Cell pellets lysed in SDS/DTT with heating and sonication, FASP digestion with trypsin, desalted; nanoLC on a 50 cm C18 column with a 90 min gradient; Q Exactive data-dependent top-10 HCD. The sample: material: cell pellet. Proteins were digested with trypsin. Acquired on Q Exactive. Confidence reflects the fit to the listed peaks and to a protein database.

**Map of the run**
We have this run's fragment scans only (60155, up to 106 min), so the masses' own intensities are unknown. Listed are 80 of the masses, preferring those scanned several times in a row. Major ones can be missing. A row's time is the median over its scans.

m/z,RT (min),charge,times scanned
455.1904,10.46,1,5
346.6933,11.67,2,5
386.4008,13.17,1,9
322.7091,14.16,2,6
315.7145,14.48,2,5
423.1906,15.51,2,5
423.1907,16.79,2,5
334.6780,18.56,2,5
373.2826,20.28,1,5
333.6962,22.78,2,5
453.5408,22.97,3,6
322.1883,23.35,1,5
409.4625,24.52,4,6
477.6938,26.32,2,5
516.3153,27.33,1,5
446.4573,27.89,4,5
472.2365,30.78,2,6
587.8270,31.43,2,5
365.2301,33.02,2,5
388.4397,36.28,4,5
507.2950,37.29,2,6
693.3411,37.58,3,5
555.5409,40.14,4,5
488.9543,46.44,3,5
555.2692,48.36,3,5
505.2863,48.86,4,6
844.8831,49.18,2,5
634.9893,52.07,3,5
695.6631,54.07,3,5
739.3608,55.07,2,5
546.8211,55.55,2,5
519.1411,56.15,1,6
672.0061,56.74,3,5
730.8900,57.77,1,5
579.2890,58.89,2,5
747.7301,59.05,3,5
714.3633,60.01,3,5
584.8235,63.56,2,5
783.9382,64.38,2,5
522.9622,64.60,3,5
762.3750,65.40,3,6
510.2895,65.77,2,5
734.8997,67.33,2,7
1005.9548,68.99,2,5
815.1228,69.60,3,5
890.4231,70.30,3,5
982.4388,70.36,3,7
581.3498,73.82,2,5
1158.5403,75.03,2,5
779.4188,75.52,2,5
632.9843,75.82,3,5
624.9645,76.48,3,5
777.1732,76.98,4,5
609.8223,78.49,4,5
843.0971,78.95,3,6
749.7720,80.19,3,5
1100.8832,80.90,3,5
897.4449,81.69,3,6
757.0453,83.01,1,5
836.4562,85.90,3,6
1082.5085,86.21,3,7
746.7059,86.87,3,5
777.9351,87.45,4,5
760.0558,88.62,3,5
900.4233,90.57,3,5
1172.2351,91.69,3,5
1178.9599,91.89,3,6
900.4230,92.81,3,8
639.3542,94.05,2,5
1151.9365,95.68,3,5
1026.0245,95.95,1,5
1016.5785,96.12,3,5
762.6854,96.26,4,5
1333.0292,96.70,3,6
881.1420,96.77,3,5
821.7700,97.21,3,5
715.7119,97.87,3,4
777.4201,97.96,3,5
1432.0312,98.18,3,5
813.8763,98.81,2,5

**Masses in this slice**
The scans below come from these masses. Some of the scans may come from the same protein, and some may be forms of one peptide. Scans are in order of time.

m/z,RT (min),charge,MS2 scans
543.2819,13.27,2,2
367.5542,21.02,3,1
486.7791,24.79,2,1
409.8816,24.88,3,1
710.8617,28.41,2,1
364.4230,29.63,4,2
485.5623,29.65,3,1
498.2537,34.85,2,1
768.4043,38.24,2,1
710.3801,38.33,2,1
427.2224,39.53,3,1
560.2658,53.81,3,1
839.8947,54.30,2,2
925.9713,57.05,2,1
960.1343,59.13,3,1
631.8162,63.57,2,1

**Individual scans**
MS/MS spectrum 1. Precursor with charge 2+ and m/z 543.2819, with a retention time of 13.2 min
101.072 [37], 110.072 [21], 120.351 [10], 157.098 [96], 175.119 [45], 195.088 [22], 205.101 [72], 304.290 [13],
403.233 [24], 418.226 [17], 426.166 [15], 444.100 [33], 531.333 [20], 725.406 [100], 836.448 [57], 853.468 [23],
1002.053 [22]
Ion assignments:
- 175.119: y1 +R
- 403.233: y3 +VE
- 531.333: y4 +K
- 725.406: y6 +GH
- 853.468: y7 +Q
- 836.448: y7-NH3
- 418.226: y7-H2O++
- 205.101: a2
- 195.088: GH internal
- 101.072: Q immonium
- 110.072: H immonium
Top hit: TMQGHKVER (0.99)
Source protein: Isoleucine--tRNA ligase (ileS, A0A0B7GSV4, Treponema phagedenis)

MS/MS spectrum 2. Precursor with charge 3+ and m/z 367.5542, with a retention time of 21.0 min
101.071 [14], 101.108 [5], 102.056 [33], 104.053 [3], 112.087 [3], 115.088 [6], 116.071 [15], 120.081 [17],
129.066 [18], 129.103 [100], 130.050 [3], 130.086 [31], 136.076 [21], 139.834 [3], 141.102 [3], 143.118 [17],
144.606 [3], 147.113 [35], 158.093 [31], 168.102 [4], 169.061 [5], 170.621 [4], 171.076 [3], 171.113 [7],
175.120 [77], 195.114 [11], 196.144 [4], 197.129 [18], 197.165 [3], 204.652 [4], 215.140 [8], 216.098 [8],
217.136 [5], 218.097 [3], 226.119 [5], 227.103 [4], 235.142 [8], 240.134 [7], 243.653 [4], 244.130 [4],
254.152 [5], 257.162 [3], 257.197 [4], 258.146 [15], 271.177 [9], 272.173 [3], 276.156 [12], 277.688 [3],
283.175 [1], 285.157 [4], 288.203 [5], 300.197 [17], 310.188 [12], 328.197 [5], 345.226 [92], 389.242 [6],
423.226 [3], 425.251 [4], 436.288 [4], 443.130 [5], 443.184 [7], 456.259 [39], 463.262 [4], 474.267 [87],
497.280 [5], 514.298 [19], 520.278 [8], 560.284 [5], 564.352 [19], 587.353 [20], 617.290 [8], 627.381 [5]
Ion assignments:
- 175.120: y1 +R
- 288.203: y2 +L
- 144.606: y2++
- 345.226: y3 +G
- 474.267: y4 +E
- 587.353: y5 +L
- 257.197: b2 +KK
- 129.103: b2++
- 514.298: b5 +GAE
- 627.381: b6 +L
- 158.093: y1-NH3
- 271.177: y2-NH3
- 328.197: y3-NH3
- 456.259: y4-H2O
- 101.108: a1
- 101.071: GA-CO internal
- 129.066: GA internal
- 143.118: GL-CO internal
- 171.113: GL internal
- 257.162: KGA internal
- 102.056: E immonium
- 112.087: R-NH3 immonium
Top hit: KKGAELEGLR (0.99)
Source protein: Isoleucine--tRNA ligase (ileS, A0A0B7GSV4, Treponema phagedenis)

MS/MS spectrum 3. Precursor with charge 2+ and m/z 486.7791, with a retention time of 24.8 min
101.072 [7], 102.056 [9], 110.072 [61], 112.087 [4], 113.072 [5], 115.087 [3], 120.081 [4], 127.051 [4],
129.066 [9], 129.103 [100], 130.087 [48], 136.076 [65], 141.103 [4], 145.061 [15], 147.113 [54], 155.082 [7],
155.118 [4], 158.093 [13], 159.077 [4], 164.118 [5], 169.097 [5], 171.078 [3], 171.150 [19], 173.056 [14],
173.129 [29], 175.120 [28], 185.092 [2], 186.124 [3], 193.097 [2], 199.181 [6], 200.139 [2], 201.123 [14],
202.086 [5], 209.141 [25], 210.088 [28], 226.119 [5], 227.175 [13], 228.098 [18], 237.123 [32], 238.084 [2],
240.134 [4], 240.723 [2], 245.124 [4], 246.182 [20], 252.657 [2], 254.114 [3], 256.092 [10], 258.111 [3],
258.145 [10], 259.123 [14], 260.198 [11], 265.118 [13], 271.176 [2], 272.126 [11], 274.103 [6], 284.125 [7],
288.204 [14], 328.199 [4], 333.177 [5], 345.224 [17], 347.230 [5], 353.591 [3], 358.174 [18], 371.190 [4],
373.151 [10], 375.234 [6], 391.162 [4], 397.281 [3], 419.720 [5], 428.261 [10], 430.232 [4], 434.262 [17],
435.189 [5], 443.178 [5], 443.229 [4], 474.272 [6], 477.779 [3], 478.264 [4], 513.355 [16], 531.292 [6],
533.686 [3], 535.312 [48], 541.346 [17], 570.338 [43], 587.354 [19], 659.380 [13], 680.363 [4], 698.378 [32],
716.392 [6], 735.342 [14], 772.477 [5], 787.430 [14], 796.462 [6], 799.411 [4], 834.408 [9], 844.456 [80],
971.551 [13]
Compared with scan 2, the neutral mass is about 128.10 Da lighter. Recurring here: that scan's y1, y2, y3, y4 and y5.
Ion assignments:
- 175.120: y1 +R
- 288.204: y2 +L
- 345.224: y3 +G
- 474.272: y4 +E
- 587.354: y5 +L
- 716.392: y6 +E
- 787.430: y7 +A
- 844.456: y8 +G
- 186.124: b2 +KG
- 158.093: y1-NH3
- 271.176: y2-NH3
- 328.199: y3-NH3
- 169.097: b2-NH3
- 240.134: b3-NH3
- 185.092: b4-NH3++
- 478.264: parent-NH3++
- 102.056: E immonium
- 112.087: R-NH3 immonium
Top hit: KGAELEGLR (0.99)
Source protein: Isoleucine--tRNA ligase (ileS, A0A0B7GSV4, Treponema phagedenis)

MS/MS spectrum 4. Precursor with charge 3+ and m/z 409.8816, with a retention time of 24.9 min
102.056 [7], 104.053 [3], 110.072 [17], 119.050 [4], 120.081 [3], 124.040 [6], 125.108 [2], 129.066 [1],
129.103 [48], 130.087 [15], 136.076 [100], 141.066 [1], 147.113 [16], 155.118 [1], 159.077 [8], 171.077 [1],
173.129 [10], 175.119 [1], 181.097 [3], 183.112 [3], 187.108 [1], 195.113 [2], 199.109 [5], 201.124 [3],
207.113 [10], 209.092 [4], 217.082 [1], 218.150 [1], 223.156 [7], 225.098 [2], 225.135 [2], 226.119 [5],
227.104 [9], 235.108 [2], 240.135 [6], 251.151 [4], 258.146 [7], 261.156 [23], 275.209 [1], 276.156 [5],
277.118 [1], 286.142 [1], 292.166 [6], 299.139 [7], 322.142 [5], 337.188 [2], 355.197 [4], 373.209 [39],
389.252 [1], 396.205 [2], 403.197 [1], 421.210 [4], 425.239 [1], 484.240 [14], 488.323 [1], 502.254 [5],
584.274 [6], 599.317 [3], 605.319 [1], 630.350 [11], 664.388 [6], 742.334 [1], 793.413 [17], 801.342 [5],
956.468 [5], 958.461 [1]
Ion assignments:
- 147.113: y1 +K
- 276.156: y2 +E
- 373.209: y3 +P
- 187.108: y3++
- 502.254: y4 +E
- 630.350: y5 +K
- 793.413: y6 +Y
- 956.468: y7 +Y
- 201.124: b2 +LS
- 129.103: y1-H2O
- 130.087: y1-NH3
- 258.146: y2-H2O
- 355.197: y3-H2O
- 484.240: y4-H2O
- 183.112: b2-H2O
- 173.129: a2
- 141.066: SA-H2O internal
- 159.077: SA internal
- 199.109: EP-CO internal
- 207.113: AY-CO internal
- 209.092: EP-H2O internal
- 227.104: EP internal
- 235.108: AY internal
- 292.166: YK internal
- 322.142: SAY internal
- 403.197: YKE-H2O internal
- 421.210: YKE internal
- 584.274: YYKE internal
- 102.056: E immonium
- 136.076: Y immonium
Top hit: LSAYYKEPEK (0.99)
Source protein: a variant or close relative of Isoleucine--tRNA ligase (ileS, A0A0B7GSV4, Treponema phagedenis)

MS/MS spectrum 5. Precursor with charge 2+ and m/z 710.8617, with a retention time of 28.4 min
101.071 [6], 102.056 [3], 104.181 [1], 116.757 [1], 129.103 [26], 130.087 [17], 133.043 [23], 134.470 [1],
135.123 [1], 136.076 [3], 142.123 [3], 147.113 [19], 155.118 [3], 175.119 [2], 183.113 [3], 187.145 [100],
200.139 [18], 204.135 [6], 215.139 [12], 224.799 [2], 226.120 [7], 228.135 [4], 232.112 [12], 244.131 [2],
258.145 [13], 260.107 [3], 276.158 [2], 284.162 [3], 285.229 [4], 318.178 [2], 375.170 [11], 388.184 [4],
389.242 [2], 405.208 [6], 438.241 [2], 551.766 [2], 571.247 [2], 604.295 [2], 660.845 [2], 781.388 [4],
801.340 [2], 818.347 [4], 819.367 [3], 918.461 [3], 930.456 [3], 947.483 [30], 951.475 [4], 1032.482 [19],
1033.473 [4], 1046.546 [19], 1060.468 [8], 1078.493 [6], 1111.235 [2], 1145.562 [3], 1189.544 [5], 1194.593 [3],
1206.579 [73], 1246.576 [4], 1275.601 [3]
Ion assignments:
- 147.113: y1 +K
- 276.158: y2 +E
- 389.242: y3 +L
- 947.483: y8
- 1046.546: y9 +V
- 1206.579: y10 +C[+57.0215]
- 215.139: b2 +TI
- 375.170: b3 +C[+57.0215]
- 1032.482: b9
- 1145.562: b10 +L
- 129.103: y1-H2O
- 130.087: y1-NH3
- 258.145: y2-H2O
- 930.456: y8-NH3
- 1189.544: y10-NH3
- 187.145: a2
- 226.120: VGS-H2O internal
- 232.112: C[+57.0215]V-CO internal
- 244.131: VGS internal
- 260.107: C[+57.0215]V internal
- 102.056: E immonium
- 133.043: C(cam) immonium
Top hit: TIC[+57.0215]VGSREELEK (0.99)
Source protein: Isoleucine--tRNA ligase (ileS, A0A0B7GSV4, Treponema phagedenis)

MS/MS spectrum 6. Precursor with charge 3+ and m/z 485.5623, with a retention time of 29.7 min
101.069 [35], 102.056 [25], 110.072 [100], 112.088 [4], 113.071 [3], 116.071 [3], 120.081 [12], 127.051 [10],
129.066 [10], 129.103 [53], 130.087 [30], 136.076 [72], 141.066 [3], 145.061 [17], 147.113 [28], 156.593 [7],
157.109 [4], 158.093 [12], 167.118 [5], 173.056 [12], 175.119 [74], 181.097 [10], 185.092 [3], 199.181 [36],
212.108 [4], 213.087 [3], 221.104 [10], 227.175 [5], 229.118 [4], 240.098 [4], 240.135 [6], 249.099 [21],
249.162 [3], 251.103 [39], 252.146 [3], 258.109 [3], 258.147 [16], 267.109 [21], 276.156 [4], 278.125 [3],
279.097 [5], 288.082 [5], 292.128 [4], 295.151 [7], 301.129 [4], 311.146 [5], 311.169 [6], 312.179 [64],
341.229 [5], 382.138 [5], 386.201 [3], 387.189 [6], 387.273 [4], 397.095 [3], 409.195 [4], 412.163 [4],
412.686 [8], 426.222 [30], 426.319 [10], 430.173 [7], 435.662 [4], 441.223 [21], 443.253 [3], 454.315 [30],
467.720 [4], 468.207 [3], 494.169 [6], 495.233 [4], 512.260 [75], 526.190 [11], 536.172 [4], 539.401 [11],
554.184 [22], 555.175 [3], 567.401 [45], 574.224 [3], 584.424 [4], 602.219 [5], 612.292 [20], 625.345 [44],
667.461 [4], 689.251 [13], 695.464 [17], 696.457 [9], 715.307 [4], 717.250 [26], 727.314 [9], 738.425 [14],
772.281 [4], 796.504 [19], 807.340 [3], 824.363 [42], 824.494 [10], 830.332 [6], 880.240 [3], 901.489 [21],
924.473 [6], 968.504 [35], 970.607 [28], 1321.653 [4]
Ion assignments:
- 175.119: y1 +R
- 312.179: y2 +H
- 156.593: y2++
- 441.223: y3 +E
- 512.260: y4 +A
- 625.345: y5 +L
- 738.425: y6 +I
- 901.489: y7 +Y
- 173.056: b2 +DG
- 288.082: b3 +D
- 554.184: b5 +EH
- 717.250: b6 +Y
- 830.332: b7 +I
- 157.109: y1-H2O
- 158.093: y1-NH3
- 295.151: y2-NH3
- 212.108: y3-H2O++
- 495.233: y4-NH3
- 536.172: b5-H2O
- 145.061: a2
- 526.190: a5
- 689.251: a6
- 199.181: IL-CO internal
- 227.175: IL internal
- 249.099: EH-H2O internal
- 267.109: EH internal
- 301.129: HY internal
- 382.138: DEH internal
- 412.163: EHY-H2O internal
- 430.173: EHY internal
- 102.056: E immonium
- 110.072: H immonium
- 112.088: R-NH3 immonium
- 136.076: Y immonium
Top hit: DGDEHYILAEHR (0.99)
Source protein: Isoleucine--tRNA ligase (ileS, A0A0B7GSV4, Treponema phagedenis)

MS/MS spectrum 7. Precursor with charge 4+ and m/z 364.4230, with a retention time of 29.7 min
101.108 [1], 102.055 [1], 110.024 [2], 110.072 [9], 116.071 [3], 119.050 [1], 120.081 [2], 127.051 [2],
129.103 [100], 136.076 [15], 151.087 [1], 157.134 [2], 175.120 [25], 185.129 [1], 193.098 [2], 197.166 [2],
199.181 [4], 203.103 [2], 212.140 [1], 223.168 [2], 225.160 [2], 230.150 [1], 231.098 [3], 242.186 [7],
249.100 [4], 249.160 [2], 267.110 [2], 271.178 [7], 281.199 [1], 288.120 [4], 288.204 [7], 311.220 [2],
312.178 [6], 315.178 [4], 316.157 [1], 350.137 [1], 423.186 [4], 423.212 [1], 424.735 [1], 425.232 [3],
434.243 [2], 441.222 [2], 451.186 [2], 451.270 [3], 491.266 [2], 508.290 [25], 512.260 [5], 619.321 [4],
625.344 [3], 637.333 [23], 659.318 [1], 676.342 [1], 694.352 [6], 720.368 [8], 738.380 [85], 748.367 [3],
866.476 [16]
Same neutral mass as scan 6, in a different charge state and at about the same time. Recurring here: that scan's y1, y2, y3, y4 and y5.
Ion assignments:
- 175.120: y1 +R
- 312.178: y2 +H
- 441.222: y3 +E
- 512.260: y4 +A
- 625.344: y5 +L
- 423.212: y3-H2O
- 102.055: E immonium
- 110.072: H immonium
- 136.076: Y immonium
Top hit: DGDEHYILAEHR (0.90)
Source protein: Isoleucine--tRNA ligase (ileS, A0A0B7GSV4, Treponema phagedenis)
Looks chimeric with: ILKTEGYIR, 3+, precursor 364.89. Ions: y2 288.204, y3 451.270, y4 508.290, y5 637.333, y6 738.380, y7 866.476

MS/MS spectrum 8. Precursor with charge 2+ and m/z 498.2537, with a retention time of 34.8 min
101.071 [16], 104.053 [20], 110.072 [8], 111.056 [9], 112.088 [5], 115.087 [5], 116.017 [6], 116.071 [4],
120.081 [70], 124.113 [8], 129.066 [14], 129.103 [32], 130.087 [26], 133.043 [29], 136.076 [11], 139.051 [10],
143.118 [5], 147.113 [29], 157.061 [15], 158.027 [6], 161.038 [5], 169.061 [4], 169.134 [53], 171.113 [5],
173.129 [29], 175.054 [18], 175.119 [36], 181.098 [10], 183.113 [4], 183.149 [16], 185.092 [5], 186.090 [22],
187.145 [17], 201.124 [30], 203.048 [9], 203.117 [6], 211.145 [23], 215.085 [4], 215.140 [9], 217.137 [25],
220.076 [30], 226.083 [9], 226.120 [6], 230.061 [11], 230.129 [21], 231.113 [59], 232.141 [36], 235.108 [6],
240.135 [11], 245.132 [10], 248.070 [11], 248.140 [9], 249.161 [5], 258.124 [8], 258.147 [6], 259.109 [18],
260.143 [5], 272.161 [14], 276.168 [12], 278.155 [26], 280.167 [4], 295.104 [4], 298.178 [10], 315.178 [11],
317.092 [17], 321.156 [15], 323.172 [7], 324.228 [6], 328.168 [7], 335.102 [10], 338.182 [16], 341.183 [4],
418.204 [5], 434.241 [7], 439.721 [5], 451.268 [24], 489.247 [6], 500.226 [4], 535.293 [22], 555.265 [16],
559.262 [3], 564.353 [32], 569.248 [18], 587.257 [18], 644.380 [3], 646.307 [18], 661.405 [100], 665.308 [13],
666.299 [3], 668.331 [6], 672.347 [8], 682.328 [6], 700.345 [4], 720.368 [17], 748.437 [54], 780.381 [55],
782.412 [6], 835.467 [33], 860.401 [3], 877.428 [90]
Ion assignments:
- 175.119: y1 +R
- 338.182: y2 +Y
- 451.268: y3 +I
- 564.353: y4 +L
- 661.405: y5 +P
- 748.437: y6 +S
- 835.467: y7 +S
- 248.070: b2 +C[+57.0215]S
- 335.102: b3 +S
- 321.156: y2-NH3
- 434.241: y3-NH3
- 644.380: y5-NH3
- 230.061: b2-H2O
- 317.092: b3-H2O
- 133.043: a1
- 220.076: a2
- 489.247: parent-H2O++
- 280.167: SPL-H2O internal
- 298.178: SPL internal
- 324.228: PLI internal
- 112.088: R-NH3 immonium
- 136.076: Y immonium
Top hit: C[+57.0215]SSPLIYR (0.99)
Source protein: Isoleucine--tRNA ligase (ileS, A0A0B7GSV4, Treponema phagedenis)
Looks chimeric with: LMTVAVPPQHADGR, 3+, precursor 497.93. Ions: y2 232.141, b2 245.132, y4 418.204, y5 555.265, y7 780.381, y8 877.428

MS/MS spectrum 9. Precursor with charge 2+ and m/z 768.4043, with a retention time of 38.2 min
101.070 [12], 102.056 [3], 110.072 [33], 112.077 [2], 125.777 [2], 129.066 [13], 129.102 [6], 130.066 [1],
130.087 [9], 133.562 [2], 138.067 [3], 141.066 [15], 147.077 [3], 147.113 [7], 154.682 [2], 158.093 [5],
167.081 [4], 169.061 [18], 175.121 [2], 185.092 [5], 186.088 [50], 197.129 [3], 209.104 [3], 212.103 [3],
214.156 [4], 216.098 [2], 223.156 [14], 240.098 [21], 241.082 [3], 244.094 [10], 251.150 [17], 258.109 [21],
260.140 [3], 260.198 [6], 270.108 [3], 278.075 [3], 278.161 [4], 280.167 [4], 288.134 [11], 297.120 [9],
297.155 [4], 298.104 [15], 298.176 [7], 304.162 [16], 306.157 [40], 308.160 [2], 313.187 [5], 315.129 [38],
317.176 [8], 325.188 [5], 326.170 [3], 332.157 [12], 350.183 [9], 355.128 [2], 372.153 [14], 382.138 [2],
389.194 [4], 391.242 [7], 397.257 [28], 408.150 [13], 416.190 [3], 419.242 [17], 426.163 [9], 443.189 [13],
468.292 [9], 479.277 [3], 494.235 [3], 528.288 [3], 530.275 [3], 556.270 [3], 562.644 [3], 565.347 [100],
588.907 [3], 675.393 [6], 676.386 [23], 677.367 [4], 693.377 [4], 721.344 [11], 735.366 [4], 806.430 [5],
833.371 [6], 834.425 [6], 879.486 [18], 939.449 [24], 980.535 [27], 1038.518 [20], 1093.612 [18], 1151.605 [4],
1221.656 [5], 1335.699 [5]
Ion assignments:
- 147.113: y1 +K
- 260.198: y2 +I
- 397.257: y3 +H
- 468.292: y4 +A
- 565.347: y5 +P
- 879.486: y7 +WQ
- 980.535: y8 +T
- 1093.612: y9 +I
- 186.088: b2 +AN
- 315.129: b3 +E
- 443.189: b4 +Q
- 556.270: b5 +I
- 129.102: y1-H2O
- 130.087: y1-NH3
- 169.061: b2-NH3
- 297.120: b3-H2O
- 298.104: b3-NH3
- 426.163: b4-NH3
- 158.093: a2
- 209.104: AH internal
- 216.098: NE-CO internal
- 223.156: HI-CO internal
- 240.098: EQ-H2O internal
- 244.094: NE internal
- 251.150: HI internal
- 258.109: EQ internal
- 260.140: TW-CO internal
- 288.134: TW internal
- 297.155: QPA internal
- 306.157: PAH internal
- 372.153: NEQ internal
- 419.242: PAHI internal
- 101.070: Q immonium
- 102.056: E immonium
- 110.072: H immonium
Top hit: ANEQITWQPAHIK (0.99)
Source protein: Isoleucine--tRNA ligase (ileS, A0A0B7GSV4, Treponema phagedenis)
Looks chimeric with: TTPSIVGFTSKDER, 2+, precursor 769.40. Ions: y1 175.121, y2 304.162, y6 735.366, y8 939.449, y9 1038.518, y10 1151.605, y12 1335.699

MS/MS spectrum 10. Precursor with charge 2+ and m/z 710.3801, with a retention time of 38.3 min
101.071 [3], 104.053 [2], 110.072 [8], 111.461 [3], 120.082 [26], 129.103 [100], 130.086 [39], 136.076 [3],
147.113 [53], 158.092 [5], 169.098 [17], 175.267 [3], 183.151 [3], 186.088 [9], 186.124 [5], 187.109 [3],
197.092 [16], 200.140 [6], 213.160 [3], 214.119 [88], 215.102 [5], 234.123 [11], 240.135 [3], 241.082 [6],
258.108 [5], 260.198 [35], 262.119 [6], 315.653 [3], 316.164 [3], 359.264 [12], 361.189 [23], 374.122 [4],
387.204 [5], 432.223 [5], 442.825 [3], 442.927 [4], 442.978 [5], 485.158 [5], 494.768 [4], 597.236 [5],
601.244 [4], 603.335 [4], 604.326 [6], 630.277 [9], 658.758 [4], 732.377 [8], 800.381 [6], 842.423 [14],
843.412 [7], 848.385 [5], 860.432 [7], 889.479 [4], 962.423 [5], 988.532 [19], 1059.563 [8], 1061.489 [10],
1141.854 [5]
Ion assignments:
- 147.113: y1 +K
- 260.198: y2 +L
- 359.264: y3 +V
- 603.335: y5 +ED
- 732.377: y6 +E
- 860.432: y7 +Q
- 988.532: y8 +K
- 494.768: y8++
- 1059.563: y9 +A
- 214.119: b2 +VN
- 361.189: b3 +F
- 432.223: b4 +A
- 1061.489: b9
- 129.103: y1-H2O
- 130.086: y1-NH3
- 842.423: y7-H2O
- 843.412: y7-NH3
- 197.092: b2-NH3
- 186.124: a2
- 187.109: DV-CO internal
- 200.140: AK internal
- 213.160: VL internal
- 215.102: DV internal
- 234.123: NF-CO internal
- 258.108: QE internal
- 262.119: NF internal
- 374.122: EED internal
- 101.071: Q immonium
- 120.082: F immonium
Top hit: VNFAKQEEDVLK (0.99)
Source protein: Isoleucine--tRNA ligase (ileS, A0A0B7GSV4, Treponema phagedenis)

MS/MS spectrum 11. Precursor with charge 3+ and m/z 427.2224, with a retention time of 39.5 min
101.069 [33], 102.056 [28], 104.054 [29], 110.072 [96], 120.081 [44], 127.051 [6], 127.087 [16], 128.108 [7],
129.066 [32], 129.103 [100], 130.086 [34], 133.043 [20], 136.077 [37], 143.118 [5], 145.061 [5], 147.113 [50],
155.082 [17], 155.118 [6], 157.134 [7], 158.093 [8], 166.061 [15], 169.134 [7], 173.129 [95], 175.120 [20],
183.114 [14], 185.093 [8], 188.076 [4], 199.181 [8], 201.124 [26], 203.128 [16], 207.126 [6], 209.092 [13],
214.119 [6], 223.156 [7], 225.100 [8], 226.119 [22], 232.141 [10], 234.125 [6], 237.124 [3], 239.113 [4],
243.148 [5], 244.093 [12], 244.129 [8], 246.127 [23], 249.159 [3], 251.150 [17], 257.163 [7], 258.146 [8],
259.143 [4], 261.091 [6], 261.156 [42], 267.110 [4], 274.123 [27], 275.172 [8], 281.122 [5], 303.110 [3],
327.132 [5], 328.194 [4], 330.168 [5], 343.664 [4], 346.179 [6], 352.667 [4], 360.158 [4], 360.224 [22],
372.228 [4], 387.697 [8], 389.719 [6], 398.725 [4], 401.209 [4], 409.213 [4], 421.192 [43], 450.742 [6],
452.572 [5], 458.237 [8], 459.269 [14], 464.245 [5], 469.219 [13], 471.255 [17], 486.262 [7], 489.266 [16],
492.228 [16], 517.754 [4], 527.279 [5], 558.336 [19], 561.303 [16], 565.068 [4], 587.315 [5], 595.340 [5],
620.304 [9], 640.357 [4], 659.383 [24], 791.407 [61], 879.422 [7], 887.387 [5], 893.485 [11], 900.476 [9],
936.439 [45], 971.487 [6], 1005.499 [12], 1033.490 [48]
Ion assignments:
- 147.113: y1 +K
- 275.172: y2 +Q
- 561.303: y6
- 274.123: b2 +C[+57.0215]L
- 421.192: b3 +F
- 492.228: b4 +A
- 129.103: y1-H2O
- 130.086: y1-NH3
- 257.163: y2-H2O
- 258.146: y2-NH3
- 244.129: y5-NH3++
- 133.043: a1
- 246.127: a2
- 120.081: F immonium
Top hit: C[+57.0215]LFAVQGSAAQK (0.98)
Source protein: Isoleucine--tRNA ligase (ileS, A0A0B7GSV4, Treponema phagedenis)

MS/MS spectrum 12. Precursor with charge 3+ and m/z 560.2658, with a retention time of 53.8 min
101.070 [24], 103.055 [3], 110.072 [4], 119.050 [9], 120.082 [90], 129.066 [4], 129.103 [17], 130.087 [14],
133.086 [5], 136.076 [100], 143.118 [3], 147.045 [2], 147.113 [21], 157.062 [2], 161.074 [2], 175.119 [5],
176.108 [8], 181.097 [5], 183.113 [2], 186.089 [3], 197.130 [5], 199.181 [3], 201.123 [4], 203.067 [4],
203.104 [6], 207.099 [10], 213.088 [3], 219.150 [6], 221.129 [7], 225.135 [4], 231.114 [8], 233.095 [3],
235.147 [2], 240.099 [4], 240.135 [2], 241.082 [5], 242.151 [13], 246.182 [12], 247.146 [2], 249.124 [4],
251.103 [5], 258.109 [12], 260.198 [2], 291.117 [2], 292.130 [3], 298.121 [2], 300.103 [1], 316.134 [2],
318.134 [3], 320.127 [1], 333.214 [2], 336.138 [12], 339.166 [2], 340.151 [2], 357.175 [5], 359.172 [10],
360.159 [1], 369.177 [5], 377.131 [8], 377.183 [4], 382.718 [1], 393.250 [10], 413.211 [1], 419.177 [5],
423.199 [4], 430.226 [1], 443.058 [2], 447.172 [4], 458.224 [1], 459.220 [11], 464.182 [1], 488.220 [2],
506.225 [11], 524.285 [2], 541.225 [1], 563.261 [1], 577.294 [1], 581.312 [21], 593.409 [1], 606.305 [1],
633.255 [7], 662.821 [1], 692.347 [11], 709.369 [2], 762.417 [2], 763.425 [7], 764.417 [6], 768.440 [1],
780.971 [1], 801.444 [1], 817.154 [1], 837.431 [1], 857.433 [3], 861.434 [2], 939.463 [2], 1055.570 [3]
Ion assignments:
- 147.113: y1 +K
- 246.182: y2 +V
- 393.250: y3 +F
- 197.130: y3++
- 581.312: y5 +GM
- 709.369: y6 +Q
- 249.124: b2 +FT
- 377.183: b3 +Q
- 506.225: b4 +E
- 129.103: y1-H2O
- 130.087: y1-NH3
- 692.347: y6-NH3
- 231.114: b2-H2O
- 359.172: b3-H2O
- 360.159: b3-NH3
- 488.220: b4-H2O
- 221.129: a2
- 186.089: QG internal
- 203.067: SD internal
- 219.150: FV-CO internal
- 240.099: QE-H2O internal
- 247.146: FV internal
- 258.109: QE internal
- 292.130: YQ internal
- 336.138: GMF internal
- 339.166: QEV-H2O internal
- 357.175: QEV internal
- 458.224: TQEV internal
- 101.070: Q immonium
- 120.082: F immonium
- 136.076: Y immonium
Top hit: FTQEVSDYQGMFVK (0.99)
Source protein: Isoleucine--tRNA ligase (ileS, A0A0B7GSV4, Treponema phagedenis)

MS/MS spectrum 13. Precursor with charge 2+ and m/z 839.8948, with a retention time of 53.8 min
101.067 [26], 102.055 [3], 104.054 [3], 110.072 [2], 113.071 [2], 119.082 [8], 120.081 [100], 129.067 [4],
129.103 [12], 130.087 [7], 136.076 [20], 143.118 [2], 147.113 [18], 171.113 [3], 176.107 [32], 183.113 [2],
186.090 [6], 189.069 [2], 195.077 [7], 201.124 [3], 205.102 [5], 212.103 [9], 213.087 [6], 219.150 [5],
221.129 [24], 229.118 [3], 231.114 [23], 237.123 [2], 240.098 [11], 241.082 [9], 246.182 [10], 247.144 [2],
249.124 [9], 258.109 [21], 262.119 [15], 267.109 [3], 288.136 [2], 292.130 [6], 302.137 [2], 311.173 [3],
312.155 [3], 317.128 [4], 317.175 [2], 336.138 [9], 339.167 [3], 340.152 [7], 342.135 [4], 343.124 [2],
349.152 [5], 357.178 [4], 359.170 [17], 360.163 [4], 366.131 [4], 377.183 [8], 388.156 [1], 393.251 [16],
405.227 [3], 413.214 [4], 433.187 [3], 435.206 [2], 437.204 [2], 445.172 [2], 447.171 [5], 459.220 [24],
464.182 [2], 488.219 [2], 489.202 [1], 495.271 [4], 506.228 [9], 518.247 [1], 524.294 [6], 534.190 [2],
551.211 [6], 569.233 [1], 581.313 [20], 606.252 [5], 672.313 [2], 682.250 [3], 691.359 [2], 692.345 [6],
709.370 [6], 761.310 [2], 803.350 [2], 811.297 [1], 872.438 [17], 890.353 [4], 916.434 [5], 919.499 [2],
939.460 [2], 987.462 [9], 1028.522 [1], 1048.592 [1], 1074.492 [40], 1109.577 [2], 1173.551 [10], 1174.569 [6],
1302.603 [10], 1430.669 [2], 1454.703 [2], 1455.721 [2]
Same neutral mass as scan 12, at another charge and at about the same time. The peaks in common include scan 12's b2, b3, b4, y1, y2, y3, y5 and y6.
Ion assignments:
- 147.113: y1 +K
- 246.182: y2 +V
- 393.251: y3 +F
- 524.294: y4 +M
- 581.313: y5 +G
- 709.370: y6 +Q
- 872.438: y7 +Y
- 987.462: y8 +D
- 1074.492: y9 +S
- 1173.551: y10 +V
- 1302.603: y11 +E
- 1430.669: y12 +Q
- 249.124: b2 +FT
- 377.183: b3 +Q
- 506.228: b4 +E
- 129.103: y1-H2O
- 130.087: y1-NH3
- 692.345: y6-NH3
- 231.114: b2-H2O
- 359.170: b3-H2O
- 488.219: b4-H2O
- 489.202: b4-NH3
- 221.129: a2
- 189.069: GM internal
- 201.124: EV-CO internal
- 219.150: FV-CO internal
- 229.118: EV internal
- 240.098: QE-H2O internal
- 247.144: FV internal
- 258.109: QE internal
- 292.130: YQ internal
- 302.137: VSD internal
- 317.128: QGM internal
- 336.138: GMF internal
- 339.167: QEV-H2O internal
- 349.152: YQG internal
- 357.178: QEV internal
- 366.131: SDY internal
- 435.206: GMFV internal
- 102.055: E immonium
- 104.054: M immonium
- 120.081: F immonium
- 136.076: Y immonium
Top hit: FTQEVSDYQGMFVK (0.99)
Source protein: Isoleucine--tRNA ligase (ileS, A0A0B7GSV4, Treponema phagedenis)

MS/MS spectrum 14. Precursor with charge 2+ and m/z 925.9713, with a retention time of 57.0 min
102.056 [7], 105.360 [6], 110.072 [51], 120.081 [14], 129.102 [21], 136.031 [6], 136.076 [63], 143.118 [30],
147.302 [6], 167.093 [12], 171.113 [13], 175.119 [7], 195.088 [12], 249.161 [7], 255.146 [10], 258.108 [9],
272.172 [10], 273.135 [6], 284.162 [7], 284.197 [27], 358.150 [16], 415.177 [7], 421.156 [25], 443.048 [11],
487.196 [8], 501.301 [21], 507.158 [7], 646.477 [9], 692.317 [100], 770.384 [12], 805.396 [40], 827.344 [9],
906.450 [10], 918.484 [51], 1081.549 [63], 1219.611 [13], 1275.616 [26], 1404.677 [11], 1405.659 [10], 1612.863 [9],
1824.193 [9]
Ion assignments:
- 175.119: y1 +R
- 272.172: y2 +P
- 692.317: y5 +PYC[+57.0215]
- 805.396: y6 +L
- 918.484: y7 +I
- 1081.549: y8 +Y
- 1404.677: y11 +EGH
- 171.113: b2 +GL
- 284.197: b3 +L
- 770.384: b7
- 255.146: y2-NH3
- 415.177: y3-NH3
- 143.118: a2
- 167.093: GH-CO internal
- 195.088: GH internal
- 358.150: GHY internal
- 421.156: PYC[+57.0215] internal
- 487.196: YEGH internal
- 102.056: E immonium
- 110.072: H immonium
- 136.076: Y immonium
Top hit: GLLYEGHYILPYC[+57.0215]PR (0.99)
Source protein: Isoleucine--tRNA ligase (ileS, A0A0B7GSV4, Treponema phagedenis)

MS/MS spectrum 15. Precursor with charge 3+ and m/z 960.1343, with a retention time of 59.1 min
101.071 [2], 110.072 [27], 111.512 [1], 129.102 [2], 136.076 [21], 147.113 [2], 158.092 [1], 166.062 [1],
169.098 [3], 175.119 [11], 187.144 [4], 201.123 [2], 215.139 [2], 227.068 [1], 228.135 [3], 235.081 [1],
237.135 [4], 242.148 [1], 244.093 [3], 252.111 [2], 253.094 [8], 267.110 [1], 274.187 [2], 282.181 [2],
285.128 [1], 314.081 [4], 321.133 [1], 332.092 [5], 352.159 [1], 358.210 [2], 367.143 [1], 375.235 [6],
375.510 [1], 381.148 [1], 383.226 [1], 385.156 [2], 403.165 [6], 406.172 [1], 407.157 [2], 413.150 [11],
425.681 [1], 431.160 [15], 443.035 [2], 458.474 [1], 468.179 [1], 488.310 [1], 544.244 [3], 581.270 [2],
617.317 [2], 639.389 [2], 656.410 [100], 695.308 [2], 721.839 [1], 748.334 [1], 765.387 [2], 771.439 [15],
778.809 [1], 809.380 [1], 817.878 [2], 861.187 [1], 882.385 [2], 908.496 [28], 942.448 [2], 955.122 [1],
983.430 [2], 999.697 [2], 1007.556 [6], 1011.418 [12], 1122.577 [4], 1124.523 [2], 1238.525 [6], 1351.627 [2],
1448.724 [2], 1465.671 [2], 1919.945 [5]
Ion assignments:
- 175.119: y1 +R
- 274.187: y2 +V
- 375.235: y3 +T
- 488.310: y4 +I
- 656.410: y6 +PA
- 771.439: y7 +D
- 908.496: y8 +H
- 1007.556: y9 +V
- 1122.577: y10 +D
- 332.092: b3 +C[+39.9949]ST
- 431.160: b4 +V
- 544.244: b5 +L
- 882.385: b8 +SNH
- 1011.418: b9 +E
- 1124.523: b10 +L
- 1351.627: b12 +NL
- 1465.671: b14 +GG
- 158.092: y1-NH3
- 358.210: y3-NH3
- 639.389: y6-NH3
- 617.317: y11-NH3++
- 314.081: b3-H2O
- 413.150: b4-H2O
- 403.165: a4
- 983.430: a9
- 169.098: PA internal
- 187.144: IT-CO internal
- 201.123: TV internal
- 215.139: IT internal
- 228.135: LN internal
- 237.135: VH internal
- 244.093: QD internal
- 252.111: NH internal
- 253.094: HD internal
- 267.110: HE internal
- 282.181: PAI internal
- 352.159: DVH internal
- 383.226: PAIT internal
- 406.172: GGYQ internal
- 407.157: YQD internal
- 101.071: Q immonium
- 110.072: H immonium
- 136.076: Y immonium
Top hit: C[+39.9949]STVLSNHELNLGGYQDVHDPAITVR (0.70)
Source protein: Isoleucine--tRNA ligase (ileS, A0A0B7GSV4, Treponema phagedenis), if the peptide is right

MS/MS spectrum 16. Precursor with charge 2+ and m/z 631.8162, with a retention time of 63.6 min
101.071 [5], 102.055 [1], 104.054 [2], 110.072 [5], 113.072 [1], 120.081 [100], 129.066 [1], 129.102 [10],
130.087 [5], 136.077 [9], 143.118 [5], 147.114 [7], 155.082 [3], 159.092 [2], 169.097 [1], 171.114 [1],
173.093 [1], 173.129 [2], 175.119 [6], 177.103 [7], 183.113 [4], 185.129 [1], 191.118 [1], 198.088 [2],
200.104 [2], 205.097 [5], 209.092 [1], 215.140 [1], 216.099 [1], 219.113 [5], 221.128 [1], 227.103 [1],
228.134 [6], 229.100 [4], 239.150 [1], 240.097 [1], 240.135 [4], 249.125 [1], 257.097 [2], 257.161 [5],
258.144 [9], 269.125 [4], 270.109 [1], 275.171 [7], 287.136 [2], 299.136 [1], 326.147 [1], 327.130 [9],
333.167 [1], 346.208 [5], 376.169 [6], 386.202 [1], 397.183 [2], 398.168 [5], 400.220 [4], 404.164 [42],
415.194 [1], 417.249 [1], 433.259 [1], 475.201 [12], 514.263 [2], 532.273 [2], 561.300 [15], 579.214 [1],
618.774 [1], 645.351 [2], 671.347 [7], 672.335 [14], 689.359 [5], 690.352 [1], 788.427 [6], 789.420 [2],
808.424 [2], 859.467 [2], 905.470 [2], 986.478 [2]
Against scan 11, this peptide measures about 17.03 Da lighter. The peaks in common include scan 11's y1, y2 and y6. Shifted by that mass: that scan's b2 to 257.097, b3 to 404.164, b4 to 475.201.
Ion assignments:
- 147.114: y1 +K
- 275.171: y2 +Q
- 346.208: y3 +A
- 417.249: y4 +A
- 561.300: y6 +GS
- 689.359: y7 +Q
- 788.427: y8 +V
- 859.467: y9 +A
- 257.097: b2 +C[+39.9949]L
- 404.164: b3 +F
- 475.201: b4 +A
- 129.102: y1-H2O
- 130.087: y1-NH3
- 257.161: y2-H2O
- 258.144: y2-NH3
- 400.220: y4-NH3
- 671.347: y7-H2O
- 672.335: y7-NH3
- 386.202: y8-NH3++
- 229.100: a2
- 376.169: a3
- 143.118: AV-CO internal
- 171.114: AV internal
- 191.118: FA-CO internal
- 198.088: GSA-H2O internal
- 200.104: AQ internal
- 216.099: GSA internal
- 219.113: FA internal
- 228.134: VQ internal
- 287.136: GSAA internal
- 101.071: Q immonium
- 120.081: F immonium
Top hit: C[+39.9949]LFAVQGSAAQK (0.75)
Source protein: Isoleucine--tRNA ligase (ileS, A0A0B7GSV4, Treponema phagedenis), if the peptide is right

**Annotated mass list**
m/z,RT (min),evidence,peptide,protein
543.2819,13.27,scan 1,TMQGHKVER,ileS
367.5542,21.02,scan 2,KKGAELEGLR,ileS
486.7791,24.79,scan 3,KGAELEGLR,ileS
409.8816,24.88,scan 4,LSAYYKEPEK,a variant or close relative of ileS
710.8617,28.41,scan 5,TIC[+57.0215]VGSREELEK,ileS
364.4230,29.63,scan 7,DGDEHYILAEHR,ileS
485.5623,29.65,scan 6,DGDEHYILAEHR,ileS
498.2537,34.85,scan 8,C[+57.0215]SSPLIYR,ileS
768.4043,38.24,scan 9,ANEQITWQPAHIK,ileS
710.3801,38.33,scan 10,VNFAKQEEDVLK,ileS
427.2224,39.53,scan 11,C[+57.0215]LFAVQGSAAQK,ileS
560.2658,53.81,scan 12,FTQEVSDYQGMFVK,ileS
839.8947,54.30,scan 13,FTQEVSDYQGMFVK,ileS
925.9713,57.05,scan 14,GLLYEGHYILPYC[+57.0215]PR,ileS
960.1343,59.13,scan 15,C[+39.9949]STVLSNHELNLGGYQDVHDPAITVR (uncertain),"ileS, if the peptide is right"
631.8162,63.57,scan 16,C[+39.9949]LFAVQGSAAQK (uncertain),"ileS, if the peptide is right"

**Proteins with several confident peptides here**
- Scans 1, 2, 3, 4, 5, 6, 7, 8, 9, 10, 11, 12, 13 and 14: 12 peptides of Isoleucine--tRNA ligase (ileS, A0A0B7GSV4, Treponema phagedenis) or of its close relatives. Scans 15 and 16 may belong here too.